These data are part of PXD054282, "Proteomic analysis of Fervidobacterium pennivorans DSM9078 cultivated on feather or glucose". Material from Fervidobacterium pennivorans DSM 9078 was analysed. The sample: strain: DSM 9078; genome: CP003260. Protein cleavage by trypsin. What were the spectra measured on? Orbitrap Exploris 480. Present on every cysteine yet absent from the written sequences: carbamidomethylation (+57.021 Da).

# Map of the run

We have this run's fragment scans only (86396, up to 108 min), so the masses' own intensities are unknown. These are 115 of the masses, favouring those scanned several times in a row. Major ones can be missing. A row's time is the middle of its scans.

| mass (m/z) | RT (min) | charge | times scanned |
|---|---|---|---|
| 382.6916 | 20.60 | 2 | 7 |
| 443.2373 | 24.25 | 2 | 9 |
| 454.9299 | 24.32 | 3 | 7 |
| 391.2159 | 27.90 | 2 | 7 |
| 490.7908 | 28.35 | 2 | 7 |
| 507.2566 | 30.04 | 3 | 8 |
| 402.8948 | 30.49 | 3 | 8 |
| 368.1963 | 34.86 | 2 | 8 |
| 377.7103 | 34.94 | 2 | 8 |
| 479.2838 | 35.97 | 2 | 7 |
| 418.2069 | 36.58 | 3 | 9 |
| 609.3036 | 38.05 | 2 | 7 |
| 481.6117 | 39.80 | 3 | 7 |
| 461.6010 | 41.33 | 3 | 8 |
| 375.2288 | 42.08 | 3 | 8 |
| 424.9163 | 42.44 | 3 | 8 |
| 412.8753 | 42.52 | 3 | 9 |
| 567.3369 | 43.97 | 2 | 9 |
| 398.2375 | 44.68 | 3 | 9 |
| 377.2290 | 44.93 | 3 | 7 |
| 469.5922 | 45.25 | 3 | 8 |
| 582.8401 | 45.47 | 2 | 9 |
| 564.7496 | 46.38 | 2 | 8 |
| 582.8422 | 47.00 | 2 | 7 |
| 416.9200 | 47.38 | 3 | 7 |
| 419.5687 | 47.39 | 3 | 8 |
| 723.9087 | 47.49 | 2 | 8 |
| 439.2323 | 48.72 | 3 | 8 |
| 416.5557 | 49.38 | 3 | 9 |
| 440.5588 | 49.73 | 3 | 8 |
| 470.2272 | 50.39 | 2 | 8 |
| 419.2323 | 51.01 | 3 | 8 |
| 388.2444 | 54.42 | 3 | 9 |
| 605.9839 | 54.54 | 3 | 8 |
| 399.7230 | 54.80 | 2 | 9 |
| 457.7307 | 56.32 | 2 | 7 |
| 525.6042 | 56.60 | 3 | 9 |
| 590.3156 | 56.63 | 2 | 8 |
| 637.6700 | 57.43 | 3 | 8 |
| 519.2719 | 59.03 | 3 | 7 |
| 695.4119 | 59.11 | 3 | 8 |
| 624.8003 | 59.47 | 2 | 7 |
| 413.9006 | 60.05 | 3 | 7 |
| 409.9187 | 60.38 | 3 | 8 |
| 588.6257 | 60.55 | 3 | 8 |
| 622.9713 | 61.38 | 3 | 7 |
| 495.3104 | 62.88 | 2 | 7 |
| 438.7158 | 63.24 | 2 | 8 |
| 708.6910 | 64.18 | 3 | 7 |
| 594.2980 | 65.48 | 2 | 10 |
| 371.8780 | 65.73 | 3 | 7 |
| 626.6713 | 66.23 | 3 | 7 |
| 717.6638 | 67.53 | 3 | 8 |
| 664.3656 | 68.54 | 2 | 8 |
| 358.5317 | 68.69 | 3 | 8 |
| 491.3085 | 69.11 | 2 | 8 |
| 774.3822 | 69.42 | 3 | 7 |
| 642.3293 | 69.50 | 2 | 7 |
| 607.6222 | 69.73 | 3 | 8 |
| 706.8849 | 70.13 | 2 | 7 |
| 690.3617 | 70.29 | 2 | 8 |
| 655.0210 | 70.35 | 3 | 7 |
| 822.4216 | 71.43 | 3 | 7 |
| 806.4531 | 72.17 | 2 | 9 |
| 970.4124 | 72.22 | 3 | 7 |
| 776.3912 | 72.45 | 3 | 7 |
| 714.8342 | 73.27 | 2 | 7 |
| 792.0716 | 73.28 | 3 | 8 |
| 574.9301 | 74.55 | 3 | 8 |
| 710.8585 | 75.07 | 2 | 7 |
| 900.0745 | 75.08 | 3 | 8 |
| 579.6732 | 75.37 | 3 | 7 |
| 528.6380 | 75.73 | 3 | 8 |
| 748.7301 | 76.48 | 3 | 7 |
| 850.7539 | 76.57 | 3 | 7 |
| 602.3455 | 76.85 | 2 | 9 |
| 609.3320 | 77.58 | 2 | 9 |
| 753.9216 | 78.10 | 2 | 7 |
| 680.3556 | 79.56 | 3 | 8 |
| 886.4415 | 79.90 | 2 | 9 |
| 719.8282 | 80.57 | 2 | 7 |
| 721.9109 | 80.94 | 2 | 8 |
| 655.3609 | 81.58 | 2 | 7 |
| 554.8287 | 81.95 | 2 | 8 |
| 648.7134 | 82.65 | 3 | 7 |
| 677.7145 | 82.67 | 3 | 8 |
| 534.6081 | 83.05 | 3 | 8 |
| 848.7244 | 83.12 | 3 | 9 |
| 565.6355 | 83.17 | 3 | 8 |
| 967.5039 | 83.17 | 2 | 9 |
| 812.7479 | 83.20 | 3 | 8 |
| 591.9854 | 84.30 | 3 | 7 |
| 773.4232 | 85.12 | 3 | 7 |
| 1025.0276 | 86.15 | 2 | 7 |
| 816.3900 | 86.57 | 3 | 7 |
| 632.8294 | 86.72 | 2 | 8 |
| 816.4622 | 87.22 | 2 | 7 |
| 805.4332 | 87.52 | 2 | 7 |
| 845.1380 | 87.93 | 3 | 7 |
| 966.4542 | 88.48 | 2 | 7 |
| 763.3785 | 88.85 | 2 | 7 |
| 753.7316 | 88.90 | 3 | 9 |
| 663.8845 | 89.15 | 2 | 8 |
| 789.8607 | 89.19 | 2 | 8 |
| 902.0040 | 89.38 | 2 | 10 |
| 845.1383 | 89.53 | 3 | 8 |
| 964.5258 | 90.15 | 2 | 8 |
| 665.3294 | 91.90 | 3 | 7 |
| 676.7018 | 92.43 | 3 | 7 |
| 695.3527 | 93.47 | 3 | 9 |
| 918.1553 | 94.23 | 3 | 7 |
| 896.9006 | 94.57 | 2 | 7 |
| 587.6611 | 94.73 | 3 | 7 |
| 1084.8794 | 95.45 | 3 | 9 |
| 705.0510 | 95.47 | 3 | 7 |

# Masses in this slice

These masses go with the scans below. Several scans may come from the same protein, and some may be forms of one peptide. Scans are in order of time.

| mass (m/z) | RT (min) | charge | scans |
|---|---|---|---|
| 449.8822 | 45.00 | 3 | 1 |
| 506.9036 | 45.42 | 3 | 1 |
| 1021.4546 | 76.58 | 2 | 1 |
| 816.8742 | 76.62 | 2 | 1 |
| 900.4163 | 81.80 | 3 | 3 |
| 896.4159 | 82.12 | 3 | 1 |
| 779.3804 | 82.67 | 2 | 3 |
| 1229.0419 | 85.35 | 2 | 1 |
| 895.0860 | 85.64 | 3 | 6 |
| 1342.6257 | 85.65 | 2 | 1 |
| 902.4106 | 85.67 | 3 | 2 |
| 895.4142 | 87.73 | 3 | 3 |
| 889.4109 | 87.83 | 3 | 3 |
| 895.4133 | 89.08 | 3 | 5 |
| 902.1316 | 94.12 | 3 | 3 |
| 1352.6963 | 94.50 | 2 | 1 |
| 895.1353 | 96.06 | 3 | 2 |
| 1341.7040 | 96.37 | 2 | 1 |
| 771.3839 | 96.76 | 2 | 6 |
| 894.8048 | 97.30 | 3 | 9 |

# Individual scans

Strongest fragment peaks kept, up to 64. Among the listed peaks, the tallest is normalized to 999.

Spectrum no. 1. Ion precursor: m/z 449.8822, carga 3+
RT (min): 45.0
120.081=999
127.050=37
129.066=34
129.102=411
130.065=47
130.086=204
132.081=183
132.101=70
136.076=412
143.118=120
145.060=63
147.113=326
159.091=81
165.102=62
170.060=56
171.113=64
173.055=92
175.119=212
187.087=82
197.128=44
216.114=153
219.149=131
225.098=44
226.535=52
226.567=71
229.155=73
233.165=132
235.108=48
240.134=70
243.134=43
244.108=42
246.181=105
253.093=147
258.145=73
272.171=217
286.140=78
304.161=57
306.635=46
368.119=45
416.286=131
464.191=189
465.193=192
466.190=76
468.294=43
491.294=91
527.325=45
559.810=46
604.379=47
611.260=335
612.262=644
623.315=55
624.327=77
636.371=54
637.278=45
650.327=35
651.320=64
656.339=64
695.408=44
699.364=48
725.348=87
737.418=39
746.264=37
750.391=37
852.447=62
Suggested sequence: GWDHDTGYGLVK [secure, 99%]
Protein: Fervidolysin (fls, Q93LQ6)
Explained peaks: [(136.076, "Y immonium"), (129.102, "y1-H2O"), (147.113, "y1"), (130.086, "y1-NH3"), (216.114, "a2"), (416.286, "y4"), (246.181, "y2"), (159.091, "W immonium"), (229.155, "y2-NH3"), (852.447, "y8"), (636.371, "y6"), (368.119, "int DHD"), (244.108, "b2"), (737.418, "y7")]

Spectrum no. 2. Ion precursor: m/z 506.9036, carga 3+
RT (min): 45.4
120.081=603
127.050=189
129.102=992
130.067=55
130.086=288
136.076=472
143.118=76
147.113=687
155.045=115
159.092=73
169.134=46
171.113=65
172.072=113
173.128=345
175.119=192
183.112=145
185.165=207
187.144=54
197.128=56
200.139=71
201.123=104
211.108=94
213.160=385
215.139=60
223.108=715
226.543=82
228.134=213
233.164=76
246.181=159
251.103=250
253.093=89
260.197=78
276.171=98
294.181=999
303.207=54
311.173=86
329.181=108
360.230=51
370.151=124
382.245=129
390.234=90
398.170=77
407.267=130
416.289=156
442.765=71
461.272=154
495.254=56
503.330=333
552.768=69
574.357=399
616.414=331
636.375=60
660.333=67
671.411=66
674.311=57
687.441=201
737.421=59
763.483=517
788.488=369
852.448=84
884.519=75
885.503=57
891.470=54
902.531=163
Relative to scan 1, the neutral mass is about 171.06 Da heavier. Shared peaks include that scan's y1, y2, y4, y6, y7 and y8.
Suggested sequence: GNGWDHDTGYGLVK [secure, 99%]
Protein: Fervidolysin (fls, Q93LQ6)
Explained peaks: [(129.102, "y1-H2O"), (147.113, "y1"), (136.076, "Y immonium"), (130.086, "y1-NH3"), (246.181, "y2"), (416.289, "y4"), (155.045, "b2-NH3"), (172.072, "b2"), (852.448, "y8"), (159.092, "W immonium"), (552.768, "y10^2+"), (636.375, "y6"), (737.421, "y7"), (674.311, "y12^2+"), (495.254, "y9^2+")]

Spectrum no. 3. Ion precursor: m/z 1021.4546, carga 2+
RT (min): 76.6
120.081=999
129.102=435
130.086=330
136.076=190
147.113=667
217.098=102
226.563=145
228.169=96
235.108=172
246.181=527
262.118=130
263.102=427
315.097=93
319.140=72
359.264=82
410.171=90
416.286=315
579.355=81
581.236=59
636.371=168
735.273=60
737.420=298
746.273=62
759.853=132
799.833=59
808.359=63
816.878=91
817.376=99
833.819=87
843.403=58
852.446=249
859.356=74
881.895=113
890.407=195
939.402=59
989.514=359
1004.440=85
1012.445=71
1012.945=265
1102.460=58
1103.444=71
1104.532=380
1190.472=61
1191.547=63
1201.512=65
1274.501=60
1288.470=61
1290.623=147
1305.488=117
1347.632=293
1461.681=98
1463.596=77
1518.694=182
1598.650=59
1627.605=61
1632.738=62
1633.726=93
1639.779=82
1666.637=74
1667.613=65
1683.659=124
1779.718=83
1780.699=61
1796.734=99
Relative to scan 2, the neutral mass is about 523.21 Da heavier. Recurring here: scan 2's y1, y2, y4, y6, y7 and y8.
Suggested sequence: FDFNGNGWDHDTGYGLVK [secure, 99%]
Protein: Fervidolysin (fls, Q93LQ6)
Explained peaks: [(120.081, "F immonium"), (147.113, "y1"), (246.181, "y2"), (129.102, "y1-H2O"), (263.102, "b2"), (1104.532, "y10"), (989.514, "y9"), (130.086, "y1-NH3"), (416.286, "y4"), (737.420, "y7"), (1347.632, "y12"), (1012.945, "prec-NH3^2+"), (852.446, "y8"), (890.407, "y16^2+"), (136.076, "Y immonium"), (1518.694, "y14"), (235.108, "a2"), (636.371, "y6"), (1290.623, "y11"), (759.853, "y14^2+"), (262.118, "int FN"), (1683.659, "b15"), (1305.488, "b11"), (881.895, "y16-NH3^2+"), (817.376, "y15^2+ 13C"), (1796.734, "b16"), (1461.681, "y13"), (228.169, "y2-H2O"), (816.878, "y15^2+"), (410.171, "b3"), (833.819, "b15-NH3^2+"), (1779.718, "b16-NH3"), (359.264, "y3"), (579.355, "y5"), (319.140, "int FNG"), (1012.445, "prec-H2O^2+"), (808.359, "y15-NH3^2+"), (1632.738, "y15"), (1288.470, "b11-NH3"), (1190.472, "b10"), (735.273, "b7-NH3"), (581.236, "b5"), (939.402, "b17-H2O^2+")]

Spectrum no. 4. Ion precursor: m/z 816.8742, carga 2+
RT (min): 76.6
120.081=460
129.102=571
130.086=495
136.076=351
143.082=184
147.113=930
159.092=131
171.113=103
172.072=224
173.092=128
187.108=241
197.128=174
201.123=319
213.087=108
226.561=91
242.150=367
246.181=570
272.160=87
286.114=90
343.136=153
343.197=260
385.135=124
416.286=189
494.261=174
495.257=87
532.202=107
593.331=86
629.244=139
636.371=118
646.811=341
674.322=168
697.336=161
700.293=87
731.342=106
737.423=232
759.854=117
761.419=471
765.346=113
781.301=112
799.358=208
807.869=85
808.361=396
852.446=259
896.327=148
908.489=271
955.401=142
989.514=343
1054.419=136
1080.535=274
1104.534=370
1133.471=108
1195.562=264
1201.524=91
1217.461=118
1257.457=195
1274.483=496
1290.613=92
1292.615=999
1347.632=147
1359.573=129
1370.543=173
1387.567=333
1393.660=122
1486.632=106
Relative to scan 2, the neutral mass is about 114.04 Da heavier. The peaks in common include that scan's y1, y2, y4, y6, y7, y8, y9^2+ and y12^2+. Shifted by that mass: scan 2's b2 to 286.114 (b3 here).
Suggested sequence: NGNGWDHDTGYGLVK [secure, 99%]
Protein: Fervidolysin (fls, Q93LQ6)
Explained peaks: [(147.113, "y1"), (129.102, "y1-H2O"), (246.181, "y2"), (1274.483, "b12"), (130.086, "y1-NH3"), (808.361, "prec-NH3^2+"), (1104.534, "y10"), (136.076, "Y immonium"), (989.514, "y9"), (1387.567, "b13"), (852.446, "y8"), (737.423, "y7"), (172.072, "b2"), (1257.457, "b12-NH3"), (416.286, "y4"), (1370.543, "b13-NH3"), (674.322, "y12^2+"), (343.136, "b4"), (896.327, "b8"), (1347.632, "y12"), (159.092, "W immonium"), (1359.573, "a13"), (1217.461, "b11"), (636.371, "y6"), (759.854, "y14^2+"), (781.301, "b7"), (731.342, "y13^2+"), (1486.632, "b14"), (171.113, "int GL"), (1290.613, "y11"), (286.114, "b3"), (495.257, "y9^2+"), (807.869, "prec-H2O^2+")]

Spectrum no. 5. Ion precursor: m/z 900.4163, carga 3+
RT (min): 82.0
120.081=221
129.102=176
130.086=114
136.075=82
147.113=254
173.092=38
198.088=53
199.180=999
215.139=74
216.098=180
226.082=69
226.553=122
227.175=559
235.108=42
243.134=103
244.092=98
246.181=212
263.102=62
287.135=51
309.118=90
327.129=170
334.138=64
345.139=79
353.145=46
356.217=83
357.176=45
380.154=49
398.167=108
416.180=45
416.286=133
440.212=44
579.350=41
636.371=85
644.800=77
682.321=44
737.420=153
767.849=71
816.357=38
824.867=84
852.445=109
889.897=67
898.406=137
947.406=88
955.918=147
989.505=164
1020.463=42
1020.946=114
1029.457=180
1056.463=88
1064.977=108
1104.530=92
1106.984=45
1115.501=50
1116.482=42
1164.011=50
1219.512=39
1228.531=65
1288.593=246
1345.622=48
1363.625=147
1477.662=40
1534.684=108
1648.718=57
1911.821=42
Against scan 3, this peptide measures about 657.33 Da heavier. Recurring here: that scan's y2, y4, y5, y6, y7, y8, y9 and y10.
Suggested sequence: LLENTAFDFNGNGW[Oxidation]DHDTGYGLVK [favoured, 75%]; alternatively another sequence or form [outside chance, 25%]
Protein: Fervidolysin (fls, Q93LQ6), if the peptide is right
Explained peaks: [(199.180, "a2"), (227.175, "b2"), (147.113, "y1"), (1288.593, "y11-H2O"), (120.081, "F immonium"), (246.181, "y2"), (216.098, "int NT"), (1029.457, "y18^2+"), (129.102, "y1-H2O"), (327.129, "int ENT-H2O"), (989.505, "y9"), (737.420, "y7"), (955.918, "y17^2+"), (1363.625, "y12"), (898.406, "y16^2+"), (416.286, "y4"), (1020.946, "y18-NH3^2+"), (130.086, "y1-NH3"), (852.445, "y8"), (1064.977, "y19^2+"), (1534.684, "y14"), (243.134, "int LE"), (244.092, "int EN"), (1104.530, "y10"), (1056.463, "y19-NH3^2+"), (947.406, "y17-NH3^2+"), (636.371, "y6"), (824.867, "y15^2+"), (356.217, "b3"), (136.075, "Y immonium"), (345.139, "int ENT"), (644.800, "y11-H2O^2+"), (215.139, "int LE-CO"), (767.849, "y14^2+"), (226.082, "int EN-H2O"), (889.897, "y16-NH3^2+"), (1228.531, "y22-NH3^2+"), (334.138, "int AFD"), (263.102, "int FD"), (1648.718, "y15"), (198.088, "int NT-H2O"), (287.135, "int NTA"), (1164.011, "y21-NH3^2+"), (1115.501, "y20^2+"), (1345.622, "y12-H2O"), (416.180, "int ENTA"), (1106.984, "y20-NH3^2+"), (357.176, "int LEN"), (682.321, "y12^2+"), (235.108, "int FD-CO"), (579.350, "y5"), (1477.662, "y13"), (173.092, "int TA"), (816.357, "y15-NH3^2+")]

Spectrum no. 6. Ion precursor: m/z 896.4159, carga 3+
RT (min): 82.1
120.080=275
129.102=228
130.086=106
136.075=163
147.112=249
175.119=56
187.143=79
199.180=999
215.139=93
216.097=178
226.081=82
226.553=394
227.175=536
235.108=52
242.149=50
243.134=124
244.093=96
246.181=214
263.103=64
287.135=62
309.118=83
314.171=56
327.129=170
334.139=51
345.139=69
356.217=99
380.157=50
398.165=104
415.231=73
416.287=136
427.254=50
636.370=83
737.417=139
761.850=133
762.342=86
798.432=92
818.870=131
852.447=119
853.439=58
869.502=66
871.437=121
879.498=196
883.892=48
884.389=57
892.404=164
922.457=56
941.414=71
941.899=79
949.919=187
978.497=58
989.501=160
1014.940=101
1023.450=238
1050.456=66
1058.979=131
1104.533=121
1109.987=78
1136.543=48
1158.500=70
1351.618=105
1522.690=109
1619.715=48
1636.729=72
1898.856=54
Compared with scan 3, this peptide measures about 645.33 Da heavier. Recurring here: that scan's y1, y2, y4, y6, y7, y8, y9 and y10.
Suggested sequence: LLENTAFDFNGNGW[Trp->Kynurenin]DHDTGYGLVK [probable, 85%]; alternatively another sequence or form [outside chance, 15%]
Protein: Fervidolysin (fls, Q93LQ6)
Explained peaks: [(199.180, "a2"), (227.175, "b2"), (120.080, "F immonium"), (147.112, "y1"), (1023.450, "y18^2+"), (129.102, "y1-H2O"), (246.181, "y2"), (949.919, "y17^2+"), (216.097, "int NT"), (327.129, "int ENT-H2O"), (892.404, "y16^2+"), (136.075, "Y immonium"), (989.501, "y9"), (737.417, "y7"), (416.287, "y4"), (761.850, "y14^2+"), (818.870, "y15^2+"), (1058.979, "y19^2+"), (243.134, "int LE"), (1104.533, "y10"), (852.447, "y8"), (1522.690, "y14"), (130.086, "y1-NH3"), (1351.618, "y12"), (1014.940, "y18-NH3^2+"), (356.217, "b3"), (244.093, "int EN"), (215.139, "int LE-CO"), (636.370, "y6"), (226.081, "int EN-H2O"), (1636.729, "y15"), (345.139, "int ENT"), (1050.456, "y19-NH3^2+"), (263.103, "int FD"), (287.135, "int NTA"), (884.389, "y16-NH3^2+ 13C"), (235.108, "int FD-CO"), (334.139, "int AFD"), (1619.715, "y15-NH3"), (883.892, "y16-NH3^2+")]

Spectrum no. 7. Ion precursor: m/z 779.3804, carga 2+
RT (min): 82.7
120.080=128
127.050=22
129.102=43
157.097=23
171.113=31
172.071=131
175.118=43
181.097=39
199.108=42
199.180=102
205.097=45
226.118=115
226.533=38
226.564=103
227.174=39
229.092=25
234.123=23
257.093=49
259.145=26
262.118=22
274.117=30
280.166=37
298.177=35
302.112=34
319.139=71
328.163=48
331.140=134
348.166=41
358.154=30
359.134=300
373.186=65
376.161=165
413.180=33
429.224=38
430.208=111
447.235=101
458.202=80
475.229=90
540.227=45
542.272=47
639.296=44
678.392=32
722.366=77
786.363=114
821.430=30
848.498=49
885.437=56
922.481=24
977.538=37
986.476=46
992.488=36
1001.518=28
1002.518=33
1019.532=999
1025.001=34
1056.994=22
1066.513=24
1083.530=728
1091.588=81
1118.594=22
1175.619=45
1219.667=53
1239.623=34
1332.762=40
Suggested sequence: GNFGVPTVFVSM[Oxidation]MR [uncertain, 55%]; alternatively GNFGVPTVFVSMM[Oxidation]R [uncertain, 45%]
These differ only in where the modification sits.
Protein: Fervidolysin (fls, Q93LQ6)
Explained peaks under the best match: [(1019.532, "y9-CH4SO"), (1083.530, "y9"), (359.134, "b4-NH3"), (376.161, "b4"), (172.071, "b2"), (120.080, "F immonium"), (786.363, "y6"), (447.235, "a5"), (475.229, "b5"), (458.202, "b5-NH3"), (722.366, "y6-CH4SO"), (319.139, "b3"), (885.437, "y7"), (542.272, "y9^2+"), (986.476, "y8"), (205.097, "int FG"), (540.227, "y4"), (1175.619, "y11-CH4SO"), (639.296, "y5"), (175.118, "y1"), (129.102, "int GV-CO"), (199.108, "int PT"), (348.166, "a4"), (181.097, "int PT-H2O"), (280.166, "int VPT-H2O"), (298.177, "int VPT"), (302.112, "b3-NH3"), (1239.623, "y11"), (1002.518, "b10-NH3 13C"), (171.113, "int PT-CO"), (358.154, "b4-H2O"), (821.430, "y7-CH4SO"), (1001.518, "b10-NH3"), (1066.513, "y9-NH3"), (922.481, "y8-CH4SO"), (234.123, "int NF-CO"), (157.097, "int GV"), (262.118, "int NF"), (1118.594, "y10-CH4SO")]

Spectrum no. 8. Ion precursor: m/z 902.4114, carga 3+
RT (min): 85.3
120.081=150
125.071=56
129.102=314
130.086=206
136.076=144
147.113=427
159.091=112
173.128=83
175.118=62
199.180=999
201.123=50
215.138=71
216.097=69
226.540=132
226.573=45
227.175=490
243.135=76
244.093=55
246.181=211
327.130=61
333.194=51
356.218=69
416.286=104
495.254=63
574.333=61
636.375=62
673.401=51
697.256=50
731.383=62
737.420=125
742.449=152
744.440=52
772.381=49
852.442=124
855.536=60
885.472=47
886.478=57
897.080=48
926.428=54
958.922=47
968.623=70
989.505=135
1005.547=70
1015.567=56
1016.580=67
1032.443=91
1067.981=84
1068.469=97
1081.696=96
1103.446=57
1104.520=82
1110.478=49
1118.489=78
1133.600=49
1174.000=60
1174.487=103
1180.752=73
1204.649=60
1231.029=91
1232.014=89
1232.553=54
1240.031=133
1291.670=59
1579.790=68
Against scan 6, the neutral mass is about 17.99 Da heavier. The peaks in common include scan 6's y1, y2, y4, y6, y7, y8, y9 and y10. Moved by the same mass, divided by the ion's charge: scan 6's y17^2+ to 958.922, y18^2+ to 1032.443, y19^2+ to 1067.981.
Suggested sequence: LLENTAFDFNGNGWDHDTGYGLVK and a sodium ion in place of a proton (+21.982 Da), position not fixed by the fragments [probable, 90%]
Protein: Fervidolysin (fls, Q93LQ6)
Explained peaks: [(199.180, "a2"), (227.175, "b2"), (147.113, "y1"), (129.102, "y1-H2O"), (246.181, "y2"), (130.086, "y1-NH3"), (120.081, "F immonium"), (136.076, "Y immonium"), (989.505, "y9"), (1240.031, "y22^2+"), (737.420, "y7"), (852.442, "y8"), (159.091, "W immonium"), (416.286, "y4"), (1231.029, "y22-H2O^2+"), (1032.443, "y18^2+"), (1067.981, "y19^2+"), (1104.520, "y10"), (1118.489, "y20^2+"), (243.135, "int LE"), (215.138, "int LE-CO"), (216.097, "int NT"), (356.218, "b3"), (495.254, "y9^2+"), (636.375, "y6"), (1174.000, "b21^2+"), (244.093, "int EN"), (926.428, "b8"), (772.381, "b7-NH3"), (958.922, "y17^2+")]

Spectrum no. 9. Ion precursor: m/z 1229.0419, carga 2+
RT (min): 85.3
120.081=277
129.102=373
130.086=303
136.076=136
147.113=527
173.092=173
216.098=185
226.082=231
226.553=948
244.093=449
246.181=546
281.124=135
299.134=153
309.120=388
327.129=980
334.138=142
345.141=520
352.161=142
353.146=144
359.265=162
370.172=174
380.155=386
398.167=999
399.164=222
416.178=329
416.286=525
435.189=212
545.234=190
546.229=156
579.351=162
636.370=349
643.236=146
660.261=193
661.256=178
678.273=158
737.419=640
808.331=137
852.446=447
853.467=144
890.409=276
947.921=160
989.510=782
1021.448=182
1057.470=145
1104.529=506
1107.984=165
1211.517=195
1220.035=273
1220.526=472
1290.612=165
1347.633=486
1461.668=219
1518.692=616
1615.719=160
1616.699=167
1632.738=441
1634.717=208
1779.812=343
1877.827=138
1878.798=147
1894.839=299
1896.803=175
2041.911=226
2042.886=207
Compared with scan 3, this peptide measures about 415.17 Da heavier. The peaks in common include that scan's y9, y10, y11, y12, y13, y14, y15 and y16^2+. Moved by the same mass: that scan's b2 to 678.273 (b6 here).
Suggested sequence: ENTAFDFNGNGWDHDTGYGLVK [secure, 99%]
Protein: Fervidolysin (fls, Q93LQ6)
Explained peaks: [(398.167, "b4-H2O"), (327.129, "b3-H2O"), (989.510, "y9"), (737.419, "y7"), (1518.692, "y14"), (246.181, "y2"), (147.113, "y1"), (416.286, "y4"), (345.141, "b3"), (1104.529, "y10"), (1347.633, "y12"), (1220.526, "prec-NH3^2+"), (244.093, "b2"), (852.446, "y8"), (1632.738, "y15"), (129.102, "y1-H2O"), (636.370, "y6"), (1779.812, "y16"), (416.178, "b4"), (130.086, "y1-NH3"), (1894.839, "y17"), (120.081, "F immonium"), (890.409, "y16^2+"), (1220.035, "prec-H2O^2+"), (226.082, "b2-H2O"), (2041.911, "y18"), (1461.668, "y13"), (435.189, "int TAFD"), (660.261, "b6-H2O"), (545.234, "b5-H2O"), (216.098, "a2"), (1021.448, "y18^2+"), (173.092, "int TA"), (1290.612, "y11"), (359.265, "y3"), (579.351, "y5"), (947.921, "y17^2+"), (1615.719, "y15-NH3"), (678.273, "b6"), (334.138, "int AFD"), (136.076, "Y immonium")]

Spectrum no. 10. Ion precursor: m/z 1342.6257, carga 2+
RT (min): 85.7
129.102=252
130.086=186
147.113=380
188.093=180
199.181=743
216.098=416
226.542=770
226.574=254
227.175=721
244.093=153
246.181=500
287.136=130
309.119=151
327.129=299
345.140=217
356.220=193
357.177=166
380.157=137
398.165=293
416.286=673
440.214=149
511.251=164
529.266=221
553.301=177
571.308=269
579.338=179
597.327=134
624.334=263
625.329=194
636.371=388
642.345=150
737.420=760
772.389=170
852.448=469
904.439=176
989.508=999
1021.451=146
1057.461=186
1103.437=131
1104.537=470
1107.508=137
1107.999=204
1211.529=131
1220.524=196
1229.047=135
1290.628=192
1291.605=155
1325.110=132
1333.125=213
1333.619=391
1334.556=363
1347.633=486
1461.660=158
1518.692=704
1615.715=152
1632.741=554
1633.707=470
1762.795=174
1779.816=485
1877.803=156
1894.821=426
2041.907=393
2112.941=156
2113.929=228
Suggested sequence: LLENTAFDFNGNGWDHDTGYGLVK selected as M+1 [secure, 99%]
Protein: Fervidolysin (fls, Q93LQ6)
Explained peaks: [(989.508, "y9"), (737.420, "y7"), (199.181, "a2"), (227.175, "b2"), (1518.692, "y14"), (416.286, "y4"), (1632.741, "y15"), (246.181, "y2"), (1347.633, "y12"), (1779.816, "y16"), (1104.537, "y10"), (852.448, "y8"), (1894.821, "y17"), (216.098, "int NT"), (2041.907, "y18"), (1333.619, "prec-NH3^2+"), (636.371, "y6"), (147.113, "y1"), (327.129, "int ENT-H2O"), (571.308, "b5"), (624.334, "b6-H2O"), (129.102, "y1-H2O"), (2113.929, "y19 13C"), (345.140, "int ENT"), (1333.125, "prec-H2O^2+"), (1220.524, "y22-NH3^2+"), (625.329, "b6-NH3"), (356.220, "b3"), (1290.628, "y11"), (130.086, "y1-NH3"), (553.301, "b5-H2O"), (904.439, "b8"), (1762.795, "y16-NH3"), (772.389, "b7-NH3"), (357.177, "int LEN"), (1461.660, "y13"), (2112.941, "y19"), (1877.803, "y17-NH3"), (244.093, "int EN"), (1615.715, "y15-NH3"), (642.345, "b6"), (1021.451, "y18^2+"), (1107.508, "y20^2+"), (1229.047, "y22^2+"), (287.136, "int NTA")]

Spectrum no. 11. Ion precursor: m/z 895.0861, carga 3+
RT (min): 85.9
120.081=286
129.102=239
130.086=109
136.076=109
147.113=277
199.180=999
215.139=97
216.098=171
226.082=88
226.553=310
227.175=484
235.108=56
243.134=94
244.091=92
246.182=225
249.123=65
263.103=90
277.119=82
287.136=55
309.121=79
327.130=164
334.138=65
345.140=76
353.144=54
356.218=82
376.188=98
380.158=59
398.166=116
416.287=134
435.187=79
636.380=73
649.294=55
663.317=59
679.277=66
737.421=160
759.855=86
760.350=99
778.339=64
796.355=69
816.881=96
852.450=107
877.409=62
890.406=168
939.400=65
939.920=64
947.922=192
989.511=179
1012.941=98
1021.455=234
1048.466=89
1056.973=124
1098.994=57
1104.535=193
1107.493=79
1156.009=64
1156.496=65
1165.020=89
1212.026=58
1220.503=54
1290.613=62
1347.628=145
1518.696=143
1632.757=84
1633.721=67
Against scan 6, the neutral mass is about 3.99 Da lighter. Shared peaks include that scan's y1, y2, y4, y6, y7, y8, y9 and y10. Moved by the same mass, divided by the ion's charge: that scan's y12 to 1347.628, y14 to 1518.696, y14^2+ to 759.855, y15 to 1632.757, y15^2+ to 816.881.
Suggested sequence: LLENTAFDFNGNGWDHDTGYGLVK [secure, 99%]
Protein: Fervidolysin (fls, Q93LQ6)
Explained peaks: [(199.180, "a2"), (227.175, "b2"), (120.081, "F immonium"), (147.113, "y1"), (129.102, "y1-H2O"), (1021.455, "y18^2+"), (246.182, "y2"), (1104.535, "y10"), (947.922, "y17^2+"), (989.511, "y9"), (216.098, "int NT"), (890.406, "y16^2+"), (327.130, "int ENT-H2O"), (737.421, "y7"), (1347.628, "y12"), (1518.696, "y14"), (416.287, "y4"), (1056.973, "y19^2+"), (136.076, "Y immonium"), (130.086, "y1-NH3"), (852.450, "y8"), (760.350, "y14^2+ 13C"), (1012.941, "y18-NH3^2+"), (215.139, "int LE-CO"), (816.881, "y15^2+"), (243.134, "int LE"), (244.091, "int EN"), (263.103, "int FD"), (1048.466, "y19-NH3^2+"), (226.082, "int EN-H2O"), (759.855, "y14^2+"), (1632.757, "y15"), (356.218, "b3"), (1107.493, "y20^2+"), (435.187, "int TAFD"), (345.140, "int ENT"), (636.380, "y6"), (334.138, "int AFD"), (939.400, "y17-NH3^2+"), (1156.009, "y21-NH3^2+"), (1290.613, "y11"), (1098.994, "y20-NH3^2+"), (235.108, "int FD-CO"), (287.136, "int NTA")]

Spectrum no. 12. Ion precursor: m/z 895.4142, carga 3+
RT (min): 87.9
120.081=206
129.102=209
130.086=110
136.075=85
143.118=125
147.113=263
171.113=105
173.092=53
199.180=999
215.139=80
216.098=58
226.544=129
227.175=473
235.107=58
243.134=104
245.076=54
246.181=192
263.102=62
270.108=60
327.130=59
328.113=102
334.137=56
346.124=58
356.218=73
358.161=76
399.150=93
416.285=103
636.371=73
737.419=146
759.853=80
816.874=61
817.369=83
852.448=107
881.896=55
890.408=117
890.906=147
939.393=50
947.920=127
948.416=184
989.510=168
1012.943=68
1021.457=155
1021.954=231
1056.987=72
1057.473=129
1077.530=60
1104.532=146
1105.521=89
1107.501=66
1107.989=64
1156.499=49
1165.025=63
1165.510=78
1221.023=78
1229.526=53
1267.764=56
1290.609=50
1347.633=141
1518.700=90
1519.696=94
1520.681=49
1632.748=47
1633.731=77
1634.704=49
Relative to scan 11, this peptide measures about 0.98 Da heavier. Shared peaks include that scan's y7, y8, y9, y10, y11, y12, y14 and y14^2+. Moved by the same mass, divided by the ion's charge: that scan's y15 to 1633.731, y15^2+ to 817.369, y16^2+ to 890.906, y17^2+ to 948.416, y18^2+ to 1021.954.
Suggested sequence: LLENTAFDFN[Deamidated]GNGWDHDTGYGLVK [favoured, 70%]; alternatively LLEN[Deamidated]TAFDFNGNGWDHDTGYGLVK [outside chance, 20%]
These differ only in where the modification sits.
Protein: Fervidolysin (fls, Q93LQ6)
Explained peaks under the best match: [(199.180, "a2"), (227.175, "b2"), (147.113, "y1"), (1021.954, "y18^2+"), (129.102, "y1-H2O"), (120.081, "F immonium"), (246.181, "y2"), (948.416, "y17^2+"), (989.510, "y9"), (890.906, "y16^2+"), (737.419, "y7"), (1104.532, "y10"), (1347.633, "y12"), (1057.473, "y19^2+"), (143.118, "int GL-CO"), (130.086, "y1-NH3"), (852.448, "y8"), (171.113, "int GL"), (243.134, "int LE"), (416.285, "y4"), (1519.696, "y14 13C"), (1518.700, "y14"), (136.075, "Y immonium"), (817.369, "y15^2+"), (759.853, "y14^2+"), (215.139, "int LE-CO"), (1221.023, "y22-NH3^2+"), (1633.731, "y15"), (356.218, "b3"), (636.371, "y6"), (1012.943, "y18-H2O^2+"), (1107.989, "y20^2+"), (1165.025, "y21^2+"), (263.102, "int FD"), (216.098, "int NT"), (235.107, "int FD-CO"), (334.137, "int AFD"), (881.896, "y16-H2O^2+"), (1229.526, "y22^2+"), (173.092, "int TA"), (1290.609, "y11"), (1156.499, "y21-NH3^2+")]

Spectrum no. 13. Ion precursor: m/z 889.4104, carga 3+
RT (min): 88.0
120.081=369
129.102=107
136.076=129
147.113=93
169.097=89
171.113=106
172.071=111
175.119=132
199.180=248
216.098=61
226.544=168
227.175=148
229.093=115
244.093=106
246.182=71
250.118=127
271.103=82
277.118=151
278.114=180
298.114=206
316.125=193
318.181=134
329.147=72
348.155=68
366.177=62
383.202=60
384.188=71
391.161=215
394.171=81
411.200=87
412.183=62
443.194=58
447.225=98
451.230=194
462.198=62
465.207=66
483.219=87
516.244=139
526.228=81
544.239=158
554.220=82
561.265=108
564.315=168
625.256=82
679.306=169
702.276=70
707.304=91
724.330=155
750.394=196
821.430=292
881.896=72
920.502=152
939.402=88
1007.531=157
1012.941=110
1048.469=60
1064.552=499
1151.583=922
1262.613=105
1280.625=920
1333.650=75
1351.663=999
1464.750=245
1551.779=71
Suggested sequence: LLENTAFDFNGN[Ammonia-loss]GWDHDTGYGLVK [outside chance, 15%]; alternatively LLENTAFDFN[Ammonia-loss]GNGWDHDTGYGLVK [outside chance, 15%]; alternatively another sequence or form [favoured, 70%]
These differ only in where the modification sits.
Protein: Fervidolysin (fls, Q93LQ6), if the peptide is right
Explained peaks under the best match: [(120.081, "F immonium"), (199.180, "a2"), (227.175, "b2"), (136.076, "Y immonium"), (1012.941, "y18^2+"), (129.102, "y1-H2O"), (147.113, "y1"), (939.402, "y17^2+"), (881.896, "y16^2+"), (246.182, "y2"), (1048.469, "y19^2+")]

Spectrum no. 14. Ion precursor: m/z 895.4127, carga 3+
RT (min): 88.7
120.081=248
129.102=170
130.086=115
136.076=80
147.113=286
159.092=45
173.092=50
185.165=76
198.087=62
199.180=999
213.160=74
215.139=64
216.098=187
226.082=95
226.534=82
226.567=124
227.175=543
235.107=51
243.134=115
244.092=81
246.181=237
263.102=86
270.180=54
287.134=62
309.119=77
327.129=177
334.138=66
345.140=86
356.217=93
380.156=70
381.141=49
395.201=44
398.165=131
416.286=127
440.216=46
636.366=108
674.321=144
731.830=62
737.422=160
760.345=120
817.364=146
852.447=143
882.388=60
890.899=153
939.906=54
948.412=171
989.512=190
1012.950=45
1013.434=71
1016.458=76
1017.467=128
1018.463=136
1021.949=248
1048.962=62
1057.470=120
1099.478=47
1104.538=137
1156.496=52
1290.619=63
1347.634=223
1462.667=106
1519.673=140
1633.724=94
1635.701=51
Against scan 11, this peptide measures about 0.98 Da heavier. Recurring here: that scan's y4, y6, y7, y8, y9, y10, y11 and y12. Moved by the same mass, divided by the ion's charge: scan 11's y14 to 1519.673, y14^2+ to 760.345, y15 to 1633.724, y15^2+ to 817.364, y16^2+ to 890.899.
Suggested sequence: LLENTAFDFNGN[Deamidated]GWDHDTGYGLVK [secure, 99%]
Protein: Fervidolysin (fls, Q93LQ6)
Explained peaks: [(199.180, "a2"), (227.175, "b2"), (147.113, "y1"), (120.081, "F immonium"), (1021.949, "y18^2+"), (246.181, "y2"), (1347.634, "y12"), (989.512, "y9"), (216.098, "int NT"), (327.129, "int ENT-H2O"), (948.412, "y17^2+"), (129.102, "y1-H2O"), (737.422, "y7"), (890.899, "y16^2+"), (817.364, "y15^2+"), (674.321, "y12^2+"), (852.447, "y8"), (1519.673, "y14"), (1104.538, "y10"), (416.286, "y4"), (760.345, "y14^2+"), (1057.470, "y19^2+"), (130.086, "y1-NH3"), (243.134, "int LE"), (636.366, "y6"), (1462.667, "y13"), (226.082, "int EN-H2O"), (1633.724, "y15"), (356.217, "b3"), (345.140, "int ENT"), (263.102, "int FD"), (244.092, "int EN"), (136.076, "Y immonium"), (185.165, "int LV-CO"), (213.160, "int LV"), (1013.434, "y18-NH3^2+"), (334.138, "int AFD"), (215.139, "int LE-CO"), (1290.619, "y11"), (1048.962, "y19-NH3^2+"), (287.134, "int NTA"), (731.830, "y13^2+"), (198.087, "int NT-H2O"), (882.388, "y16-NH3^2+"), (939.906, "y17-NH3^2+"), (270.180, "int GLV"), (1156.496, "y21-NH3^2+"), (235.107, "int FD-CO"), (173.092, "int TA"), (1099.478, "y20-NH3^2+"), (159.092, "W immonium"), (1012.950, "y18-H2O^2+")]

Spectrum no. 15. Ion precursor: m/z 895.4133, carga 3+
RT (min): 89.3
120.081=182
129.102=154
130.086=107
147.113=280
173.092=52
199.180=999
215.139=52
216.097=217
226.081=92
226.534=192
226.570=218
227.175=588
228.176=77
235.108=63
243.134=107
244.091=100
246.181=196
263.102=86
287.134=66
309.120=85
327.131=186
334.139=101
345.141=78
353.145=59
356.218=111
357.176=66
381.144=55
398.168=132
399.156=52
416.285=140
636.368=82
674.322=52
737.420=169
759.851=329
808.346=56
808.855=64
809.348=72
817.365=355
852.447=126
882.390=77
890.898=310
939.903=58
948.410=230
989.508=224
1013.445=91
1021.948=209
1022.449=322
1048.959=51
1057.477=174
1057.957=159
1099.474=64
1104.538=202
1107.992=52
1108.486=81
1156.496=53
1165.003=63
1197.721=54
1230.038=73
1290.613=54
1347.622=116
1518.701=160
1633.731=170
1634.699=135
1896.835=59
Same precursor as scan 14. A modification may sit on another residue here, which would move the fragments between the two sites. Shared peaks include scan 14's y12, y12^2+, y15, y15^2+, y16^2+, y17^2+, y18^2+ and y19^2+.
Suggested sequence: LLENTAFDFN[Deamidated]GNGWDHDTGYGLVK [secure, 98%]
Protein: Fervidolysin (fls, Q93LQ6)
Explained peaks: [(199.180, "a2"), (227.175, "b2"), (817.365, "y15^2+"), (759.851, "y14^2+"), (1022.449, "y18^2+ 13C"), (890.898, "y16^2+"), (147.113, "y1"), (948.410, "y17^2+"), (989.508, "y9"), (216.097, "int NT"), (1021.948, "y18^2+"), (1104.538, "y10"), (246.181, "y2"), (327.131, "int ENT-H2O"), (120.081, "F immonium"), (1057.477, "y19^2+"), (1633.731, "y15"), (737.420, "y7"), (1518.701, "y14"), (129.102, "y1-H2O"), (416.285, "y4"), (852.447, "y8"), (1347.622, "y12"), (356.218, "b3"), (130.086, "y1-NH3"), (243.134, "int LE"), (334.139, "int AFD"), (244.091, "int EN"), (226.081, "int EN-H2O"), (1013.445, "y18-NH3^2+"), (263.102, "int FD"), (636.368, "y6"), (1108.486, "y20^2+ 13C"), (345.141, "int ENT"), (882.390, "y16-NH3^2+"), (228.176, "b2 13C"), (357.176, "int LEN"), (287.134, "int NTA"), (1099.474, "y20-NH3^2+"), (808.855, "y15-NH3^2+"), (235.108, "int FD-CO"), (1165.003, "y21^2+"), (939.903, "y17-NH3^2+"), (1290.613, "y11"), (1156.496, "y21-NH3^2+"), (215.139, "int LE-CO"), (1107.992, "y20^2+"), (674.322, "y12^2+"), (173.092, "int TA"), (1048.959, "y19-NH3^2+")]

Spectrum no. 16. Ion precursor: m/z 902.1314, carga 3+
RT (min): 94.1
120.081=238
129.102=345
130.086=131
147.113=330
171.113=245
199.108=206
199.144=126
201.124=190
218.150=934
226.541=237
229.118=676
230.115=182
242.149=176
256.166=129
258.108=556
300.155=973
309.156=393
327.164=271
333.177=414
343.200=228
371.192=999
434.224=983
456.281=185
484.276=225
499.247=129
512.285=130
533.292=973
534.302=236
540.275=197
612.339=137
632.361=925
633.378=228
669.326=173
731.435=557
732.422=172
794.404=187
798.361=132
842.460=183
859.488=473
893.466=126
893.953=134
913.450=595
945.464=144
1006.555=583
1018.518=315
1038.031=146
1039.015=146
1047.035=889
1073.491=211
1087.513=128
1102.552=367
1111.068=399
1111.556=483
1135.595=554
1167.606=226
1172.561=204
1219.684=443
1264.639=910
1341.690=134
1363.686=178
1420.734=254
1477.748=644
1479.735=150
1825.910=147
Suggested sequence: none found

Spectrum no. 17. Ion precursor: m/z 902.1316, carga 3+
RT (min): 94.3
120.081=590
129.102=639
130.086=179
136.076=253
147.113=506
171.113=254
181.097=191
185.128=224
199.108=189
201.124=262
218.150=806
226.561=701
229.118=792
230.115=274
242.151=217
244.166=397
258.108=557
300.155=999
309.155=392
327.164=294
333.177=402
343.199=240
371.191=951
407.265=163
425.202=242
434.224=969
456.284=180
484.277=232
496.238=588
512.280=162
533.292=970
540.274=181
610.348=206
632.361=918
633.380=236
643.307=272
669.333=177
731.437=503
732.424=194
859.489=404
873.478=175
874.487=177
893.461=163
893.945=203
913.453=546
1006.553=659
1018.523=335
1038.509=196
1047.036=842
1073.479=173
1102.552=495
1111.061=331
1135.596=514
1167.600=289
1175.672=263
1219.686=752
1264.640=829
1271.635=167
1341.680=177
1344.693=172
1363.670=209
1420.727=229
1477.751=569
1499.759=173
Suggested sequence: unassigned

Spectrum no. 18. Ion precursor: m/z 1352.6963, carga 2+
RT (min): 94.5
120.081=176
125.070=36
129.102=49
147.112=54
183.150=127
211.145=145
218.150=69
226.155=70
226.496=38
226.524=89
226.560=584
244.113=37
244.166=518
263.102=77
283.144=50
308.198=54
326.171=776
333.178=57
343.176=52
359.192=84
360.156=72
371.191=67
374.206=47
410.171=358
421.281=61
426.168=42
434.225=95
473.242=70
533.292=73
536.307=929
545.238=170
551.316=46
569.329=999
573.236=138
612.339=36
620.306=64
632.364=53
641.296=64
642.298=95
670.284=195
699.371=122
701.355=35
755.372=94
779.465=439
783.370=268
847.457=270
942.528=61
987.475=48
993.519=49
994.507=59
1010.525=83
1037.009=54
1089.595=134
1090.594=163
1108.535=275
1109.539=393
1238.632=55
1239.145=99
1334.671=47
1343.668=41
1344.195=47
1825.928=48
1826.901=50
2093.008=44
Suggested sequence: LDAALQGPLPTQGGVEEFQVVVTDAK plus a sodium ion in place of a proton (+21.982 Da), site not determined [uncertain, 40%]; alternatively another sequence or form [uncertain, 60%]
Protein: Fervidolysin (fls, Q93LQ6), if the peptide is right
Explained peaks: [(120.081, "F immonium"), (434.225, "y4"), (533.292, "y5"), (218.150, "y2"), (371.191, "b4"), (333.178, "y3"), (1238.632, "y24^2+"), (147.112, "y1"), (632.364, "y6"), (129.102, "y1-H2O"), (1825.928, "y17"), (1344.195, "prec-NH3^2+"), (1343.668, "prec-H2O^2+"), (612.339, "b6")]

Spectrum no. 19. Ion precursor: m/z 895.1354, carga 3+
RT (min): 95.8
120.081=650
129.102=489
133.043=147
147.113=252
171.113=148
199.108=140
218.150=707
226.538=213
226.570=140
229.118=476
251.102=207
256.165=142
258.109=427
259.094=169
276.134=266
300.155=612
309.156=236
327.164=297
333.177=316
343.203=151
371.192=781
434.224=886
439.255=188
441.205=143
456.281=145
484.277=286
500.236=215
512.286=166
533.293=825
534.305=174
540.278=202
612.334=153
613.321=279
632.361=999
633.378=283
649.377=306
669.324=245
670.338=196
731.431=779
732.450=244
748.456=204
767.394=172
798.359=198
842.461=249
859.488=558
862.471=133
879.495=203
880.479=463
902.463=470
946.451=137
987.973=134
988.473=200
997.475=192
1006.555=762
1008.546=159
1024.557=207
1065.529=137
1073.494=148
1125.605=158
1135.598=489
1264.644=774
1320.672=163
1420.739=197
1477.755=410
Suggested sequence: LDAALQ[Deamidated]GPLPTQGGVEEFQVVVTDAK [probable, 95%]
Protein: Fervidolysin (fls, Q93LQ6)
Explained peaks: [(632.361, "y6"), (434.224, "y4"), (533.293, "y5"), (371.192, "b4"), (731.431, "y7"), (1264.644, "y11"), (1006.555, "y9"), (218.150, "y2"), (120.081, "F immonium"), (300.155, "b3"), (859.488, "y8"), (129.102, "y1-H2O"), (1135.598, "y10"), (229.118, "b2"), (902.463, "y17^2+"), (880.479, "b9"), (258.109, "int DAA"), (1477.755, "y14"), (333.177, "y3"), (327.164, "int PTQ"), (484.277, "b5"), (613.321, "b6"), (276.134, "int FQ"), (147.113, "y1"), (842.461, "y8-NH3"), (309.156, "int PTQ-H2O"), (540.278, "int PTQGGV"), (1420.739, "y13"), (670.338, "b7"), (767.394, "b8"), (259.094, "int EE"), (1320.672, "b14"), (171.113, "int PT-CO"), (456.281, "a5"), (256.165, "int AAL"), (199.108, "int PT"), (862.471, "b9-H2O")]

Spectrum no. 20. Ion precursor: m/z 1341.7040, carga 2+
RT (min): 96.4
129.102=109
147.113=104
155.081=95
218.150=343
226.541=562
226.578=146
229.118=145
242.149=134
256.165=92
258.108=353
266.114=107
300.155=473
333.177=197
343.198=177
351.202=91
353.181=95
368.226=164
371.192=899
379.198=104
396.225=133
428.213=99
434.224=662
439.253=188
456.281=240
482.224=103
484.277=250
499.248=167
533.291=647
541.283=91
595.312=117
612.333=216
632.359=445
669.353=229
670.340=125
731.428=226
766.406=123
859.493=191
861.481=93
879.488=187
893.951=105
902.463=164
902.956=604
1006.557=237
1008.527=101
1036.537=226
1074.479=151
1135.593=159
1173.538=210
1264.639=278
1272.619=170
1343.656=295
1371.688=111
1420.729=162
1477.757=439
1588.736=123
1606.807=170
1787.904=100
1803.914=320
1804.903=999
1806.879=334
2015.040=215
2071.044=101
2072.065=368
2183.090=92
Against scan 19, this peptide measures about 0.99 Da lighter. Recurring here: scan 19's y7, y8, y9, y10, y11, y13, y14 and y17^2+. Shifted by that mass: scan 19's b6 to 612.333, b7 to 669.353, b8 to 766.406, b9 to 879.488.
Suggested sequence: LDAALQGPLPTQGGVEEFQVVVTDAK [secure, 99%]
Protein: Fervidolysin (fls, Q93LQ6)
Explained peaks: [(371.192, "b4"), (434.224, "y4"), (533.291, "y5"), (300.155, "b3"), (632.359, "y6"), (1477.757, "y14"), (258.108, "int DAA"), (218.150, "y2"), (1806.879, "b18-NH3"), (1803.914, "y17"), (1264.639, "y11"), (484.277, "b5"), (456.281, "a5"), (1006.557, "y9"), (669.353, "b7"), (731.428, "y7"), (612.333, "b6"), (333.177, "y3"), (859.493, "y8"), (879.488, "b9"), (343.198, "a4"), (902.463, "y17^2+"), (1420.729, "y13"), (1135.593, "y10"), (229.118, "b2"), (242.149, "int LQ"), (396.225, "int LQGP"), (766.406, "b8"), (595.312, "b6-NH3"), (129.102, "y1-H2O"), (893.951, "y17-NH3^2+"), (147.113, "y1"), (2071.044, "y20"), (353.181, "b4-H2O"), (155.081, "int GP"), (861.481, "b9-H2O"), (256.165, "int AAL")]

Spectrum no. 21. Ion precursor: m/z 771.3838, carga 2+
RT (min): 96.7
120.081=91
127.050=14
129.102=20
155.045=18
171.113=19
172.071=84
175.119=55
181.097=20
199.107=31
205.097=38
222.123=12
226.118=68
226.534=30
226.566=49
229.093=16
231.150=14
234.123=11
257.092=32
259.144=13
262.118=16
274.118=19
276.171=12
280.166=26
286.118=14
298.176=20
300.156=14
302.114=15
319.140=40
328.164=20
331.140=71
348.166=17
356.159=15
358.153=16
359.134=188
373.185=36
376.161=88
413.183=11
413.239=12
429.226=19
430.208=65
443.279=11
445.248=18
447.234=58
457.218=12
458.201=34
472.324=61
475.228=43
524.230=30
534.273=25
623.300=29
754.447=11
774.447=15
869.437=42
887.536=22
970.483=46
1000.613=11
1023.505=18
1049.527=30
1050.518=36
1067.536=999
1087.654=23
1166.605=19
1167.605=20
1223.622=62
Suggested sequence: GNFGVPTVFVSMMR [secure, 99%]
Protein: Fervidolysin (fls, Q93LQ6)
Explained peaks: [(1067.536, "y9"), (359.134, "b4-NH3"), (120.081, "F immonium"), (376.161, "b4"), (172.071, "b2"), (1223.622, "y11"), (447.234, "a5"), (175.119, "y1"), (970.483, "y8"), (475.228, "b5"), (869.437, "y7"), (319.140, "b3"), (205.097, "int FG"), (1050.518, "y9-NH3"), (458.201, "b5-NH3"), (199.107, "int PT"), (524.230, "y4"), (1049.527, "y9-H2O"), (623.300, "y5"), (280.166, "int VPT-H2O"), (534.273, "y9^2+"), (181.097, "int PT-H2O"), (298.176, "int VPT"), (1167.605, "y10 13C"), (171.113, "int PT-CO"), (1166.605, "y10"), (155.045, "b2-NH3"), (348.166, "a4"), (358.153, "b4-H2O"), (262.118, "int NF"), (302.114, "b3-NH3"), (457.218, "b5-H2O"), (234.123, "int NF-CO")]

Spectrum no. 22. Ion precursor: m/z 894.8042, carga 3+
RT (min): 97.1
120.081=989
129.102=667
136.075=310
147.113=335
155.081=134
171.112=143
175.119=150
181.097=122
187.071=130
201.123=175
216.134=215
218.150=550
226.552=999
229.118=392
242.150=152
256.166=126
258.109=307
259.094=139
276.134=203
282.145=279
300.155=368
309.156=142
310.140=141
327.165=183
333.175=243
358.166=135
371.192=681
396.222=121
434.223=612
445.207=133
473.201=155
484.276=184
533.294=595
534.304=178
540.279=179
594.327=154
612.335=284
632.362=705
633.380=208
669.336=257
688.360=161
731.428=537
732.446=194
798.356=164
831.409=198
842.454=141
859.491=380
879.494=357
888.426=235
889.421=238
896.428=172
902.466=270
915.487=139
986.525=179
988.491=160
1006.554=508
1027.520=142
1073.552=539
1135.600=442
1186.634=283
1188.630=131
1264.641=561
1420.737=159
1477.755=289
The same neutral mass as scan 20, at another charge. Shared peaks include scan 20's y7, y8, y9, y10, y11, y13, y14 and y17^2+.
Suggested sequence: LDAALQGPLPTQGGVEEFQVVVTDAK [secure, 99%]
Protein: Fervidolysin (fls, Q93LQ6)
Explained peaks: [(120.081, "F immonium"), (632.362, "y6"), (371.192, "b4"), (129.102, "y1-H2O"), (434.223, "y4"), (533.294, "y5"), (1264.641, "y11"), (218.150, "y2"), (731.428, "y7"), (1006.554, "y9"), (1135.600, "y10"), (229.118, "b2"), (859.491, "y8"), (300.155, "b3"), (879.494, "b9"), (147.113, "y1"), (258.109, "int DAA"), (1477.755, "y14"), (612.335, "b6"), (282.145, "b3-H2O"), (902.466, "y17^2+"), (333.175, "y3"), (276.134, "int FQ"), (484.276, "b5"), (327.165, "int PTQ"), (540.279, "int PTQGGV"), (201.123, "a2"), (1420.737, "y13"), (594.327, "b6-H2O"), (242.150, "int LQ"), (309.156, "int PTQ-H2O"), (1027.520, "y20-NH3^2+"), (842.454, "y8-NH3"), (259.094, "int EE"), (155.081, "int GP"), (1188.630, "b12-NH3"), (187.071, "int DA"), (256.166, "int AAL"), (396.222, "int LQGP")]

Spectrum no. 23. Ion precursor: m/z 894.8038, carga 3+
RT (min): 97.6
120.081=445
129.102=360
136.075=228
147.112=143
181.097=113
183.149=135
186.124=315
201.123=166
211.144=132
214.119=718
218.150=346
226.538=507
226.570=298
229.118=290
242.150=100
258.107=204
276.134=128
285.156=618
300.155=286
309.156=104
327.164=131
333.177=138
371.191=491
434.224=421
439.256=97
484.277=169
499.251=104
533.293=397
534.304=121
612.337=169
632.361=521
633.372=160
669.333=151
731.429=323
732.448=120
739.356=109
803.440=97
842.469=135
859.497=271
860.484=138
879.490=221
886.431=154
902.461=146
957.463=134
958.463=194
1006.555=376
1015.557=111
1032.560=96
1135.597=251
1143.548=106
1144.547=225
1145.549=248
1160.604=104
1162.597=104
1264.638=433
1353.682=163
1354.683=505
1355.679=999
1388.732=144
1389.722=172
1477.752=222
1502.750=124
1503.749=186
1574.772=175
The same precursor as scan 22 and at about the same time. Shared peaks include scan 22's y5, y6, y7, y9, y10, y11, y14 and y17^2+.
Suggested sequence: LDAALQGPLPTQGGVEEFQVVVTDAK [secure, 99%]
Protein: Fervidolysin (fls, Q93LQ6)
Explained peaks: [(214.119, "int GGV"), (632.361, "y6"), (371.191, "b4"), (120.081, "F immonium"), (1264.638, "y11"), (434.224, "y4"), (533.293, "y5"), (1006.555, "y9"), (129.102, "y1-H2O"), (218.150, "y2"), (731.429, "y7"), (229.118, "b2"), (300.155, "b3"), (1135.597, "y10"), (1477.752, "y14"), (879.490, "b9"), (258.107, "int DAA"), (612.337, "b6"), (484.277, "b5"), (201.123, "a2"), (902.461, "y17^2+"), (147.112, "y1"), (333.177, "y3"), (183.149, "int PL-CO"), (842.469, "y8-NH3"), (211.144, "int PL"), (327.164, "int PTQ"), (276.134, "int FQ"), (309.156, "int PTQ-H2O"), (242.150, "int LQ")]

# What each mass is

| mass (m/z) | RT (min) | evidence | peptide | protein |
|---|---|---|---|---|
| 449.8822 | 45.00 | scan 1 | GWDHDTGYGLVK | fls |
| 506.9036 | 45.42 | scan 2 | GNGWDHDTGYGLVK | fls |
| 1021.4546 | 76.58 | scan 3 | FDFNGNGWDHDTGYGLVK | fls |
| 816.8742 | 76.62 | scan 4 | NGNGWDHDTGYGLVK | fls |
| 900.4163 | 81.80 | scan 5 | LLENTAFDFNGNGW[Oxidation]DHDTGYGLVK (uncertain) | fls, if the peptide is right |
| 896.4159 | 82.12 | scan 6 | LLENTAFDFNGNGW[Trp->Kynurenin]DHDTGYGLVK | fls |
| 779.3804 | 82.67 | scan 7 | GNFGVPTVFVSM[Oxidation]MR (site uncertain) | fls |
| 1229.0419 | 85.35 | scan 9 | ENTAFDFNGNGWDHDTGYGLVK | fls |
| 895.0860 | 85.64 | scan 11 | LLENTAFDFNGNGWDHDTGYGLVK | fls |
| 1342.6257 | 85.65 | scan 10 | LLENTAFDFNGNGWDHDTGYGLVK selected as M+1 | fls |
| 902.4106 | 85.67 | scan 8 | LLENTAFDFNGNGWDHDTGYGLVK with a sodium ion in place of a proton (+21.982 Da); the site is not settled | fls |
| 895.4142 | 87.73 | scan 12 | LLENTAFDFN[Deamidated]GNGWDHDTGYGLVK (site uncertain) | fls |
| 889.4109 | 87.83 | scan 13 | LLENTAFDFNGN[Ammonia-loss]GWDHDTGYGLVK (only a guess) | fls, if the peptide is right |
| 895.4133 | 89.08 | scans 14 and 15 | LLENTAFDFNGN[Deamidated]GWDHDTGYGLVK | fls |
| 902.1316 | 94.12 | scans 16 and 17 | not assigned | - |
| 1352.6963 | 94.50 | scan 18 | LDAALQGPLPTQGGVEEFQVVVTDAK, carrying a sodium ion in place of a proton (+21.982 Da) at an undetermined site (only a guess) | fls, if the peptide is right |
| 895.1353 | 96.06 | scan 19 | LDAALQ[Deamidated]GPLPTQGGVEEFQVVVTDAK | fls |
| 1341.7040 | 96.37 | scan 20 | LDAALQGPLPTQGGVEEFQVVVTDAK | fls |
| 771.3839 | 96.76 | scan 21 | GNFGVPTVFVSMMR | fls |
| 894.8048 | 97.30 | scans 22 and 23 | LDAALQGPLPTQGGVEEFQVVVTDAK | fls |

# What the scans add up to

- Scans 1, 2, 3, 4, 6, 7, 8, 9, 10, 11, 12, 14, 15, 19, 20, 21, 22 and 23: 8 peptides of Fervidolysin (fls, Q93LQ6). These scans cover residues 437-500 of its 699 residues. Scans 5, 13 and 18 may belong here too.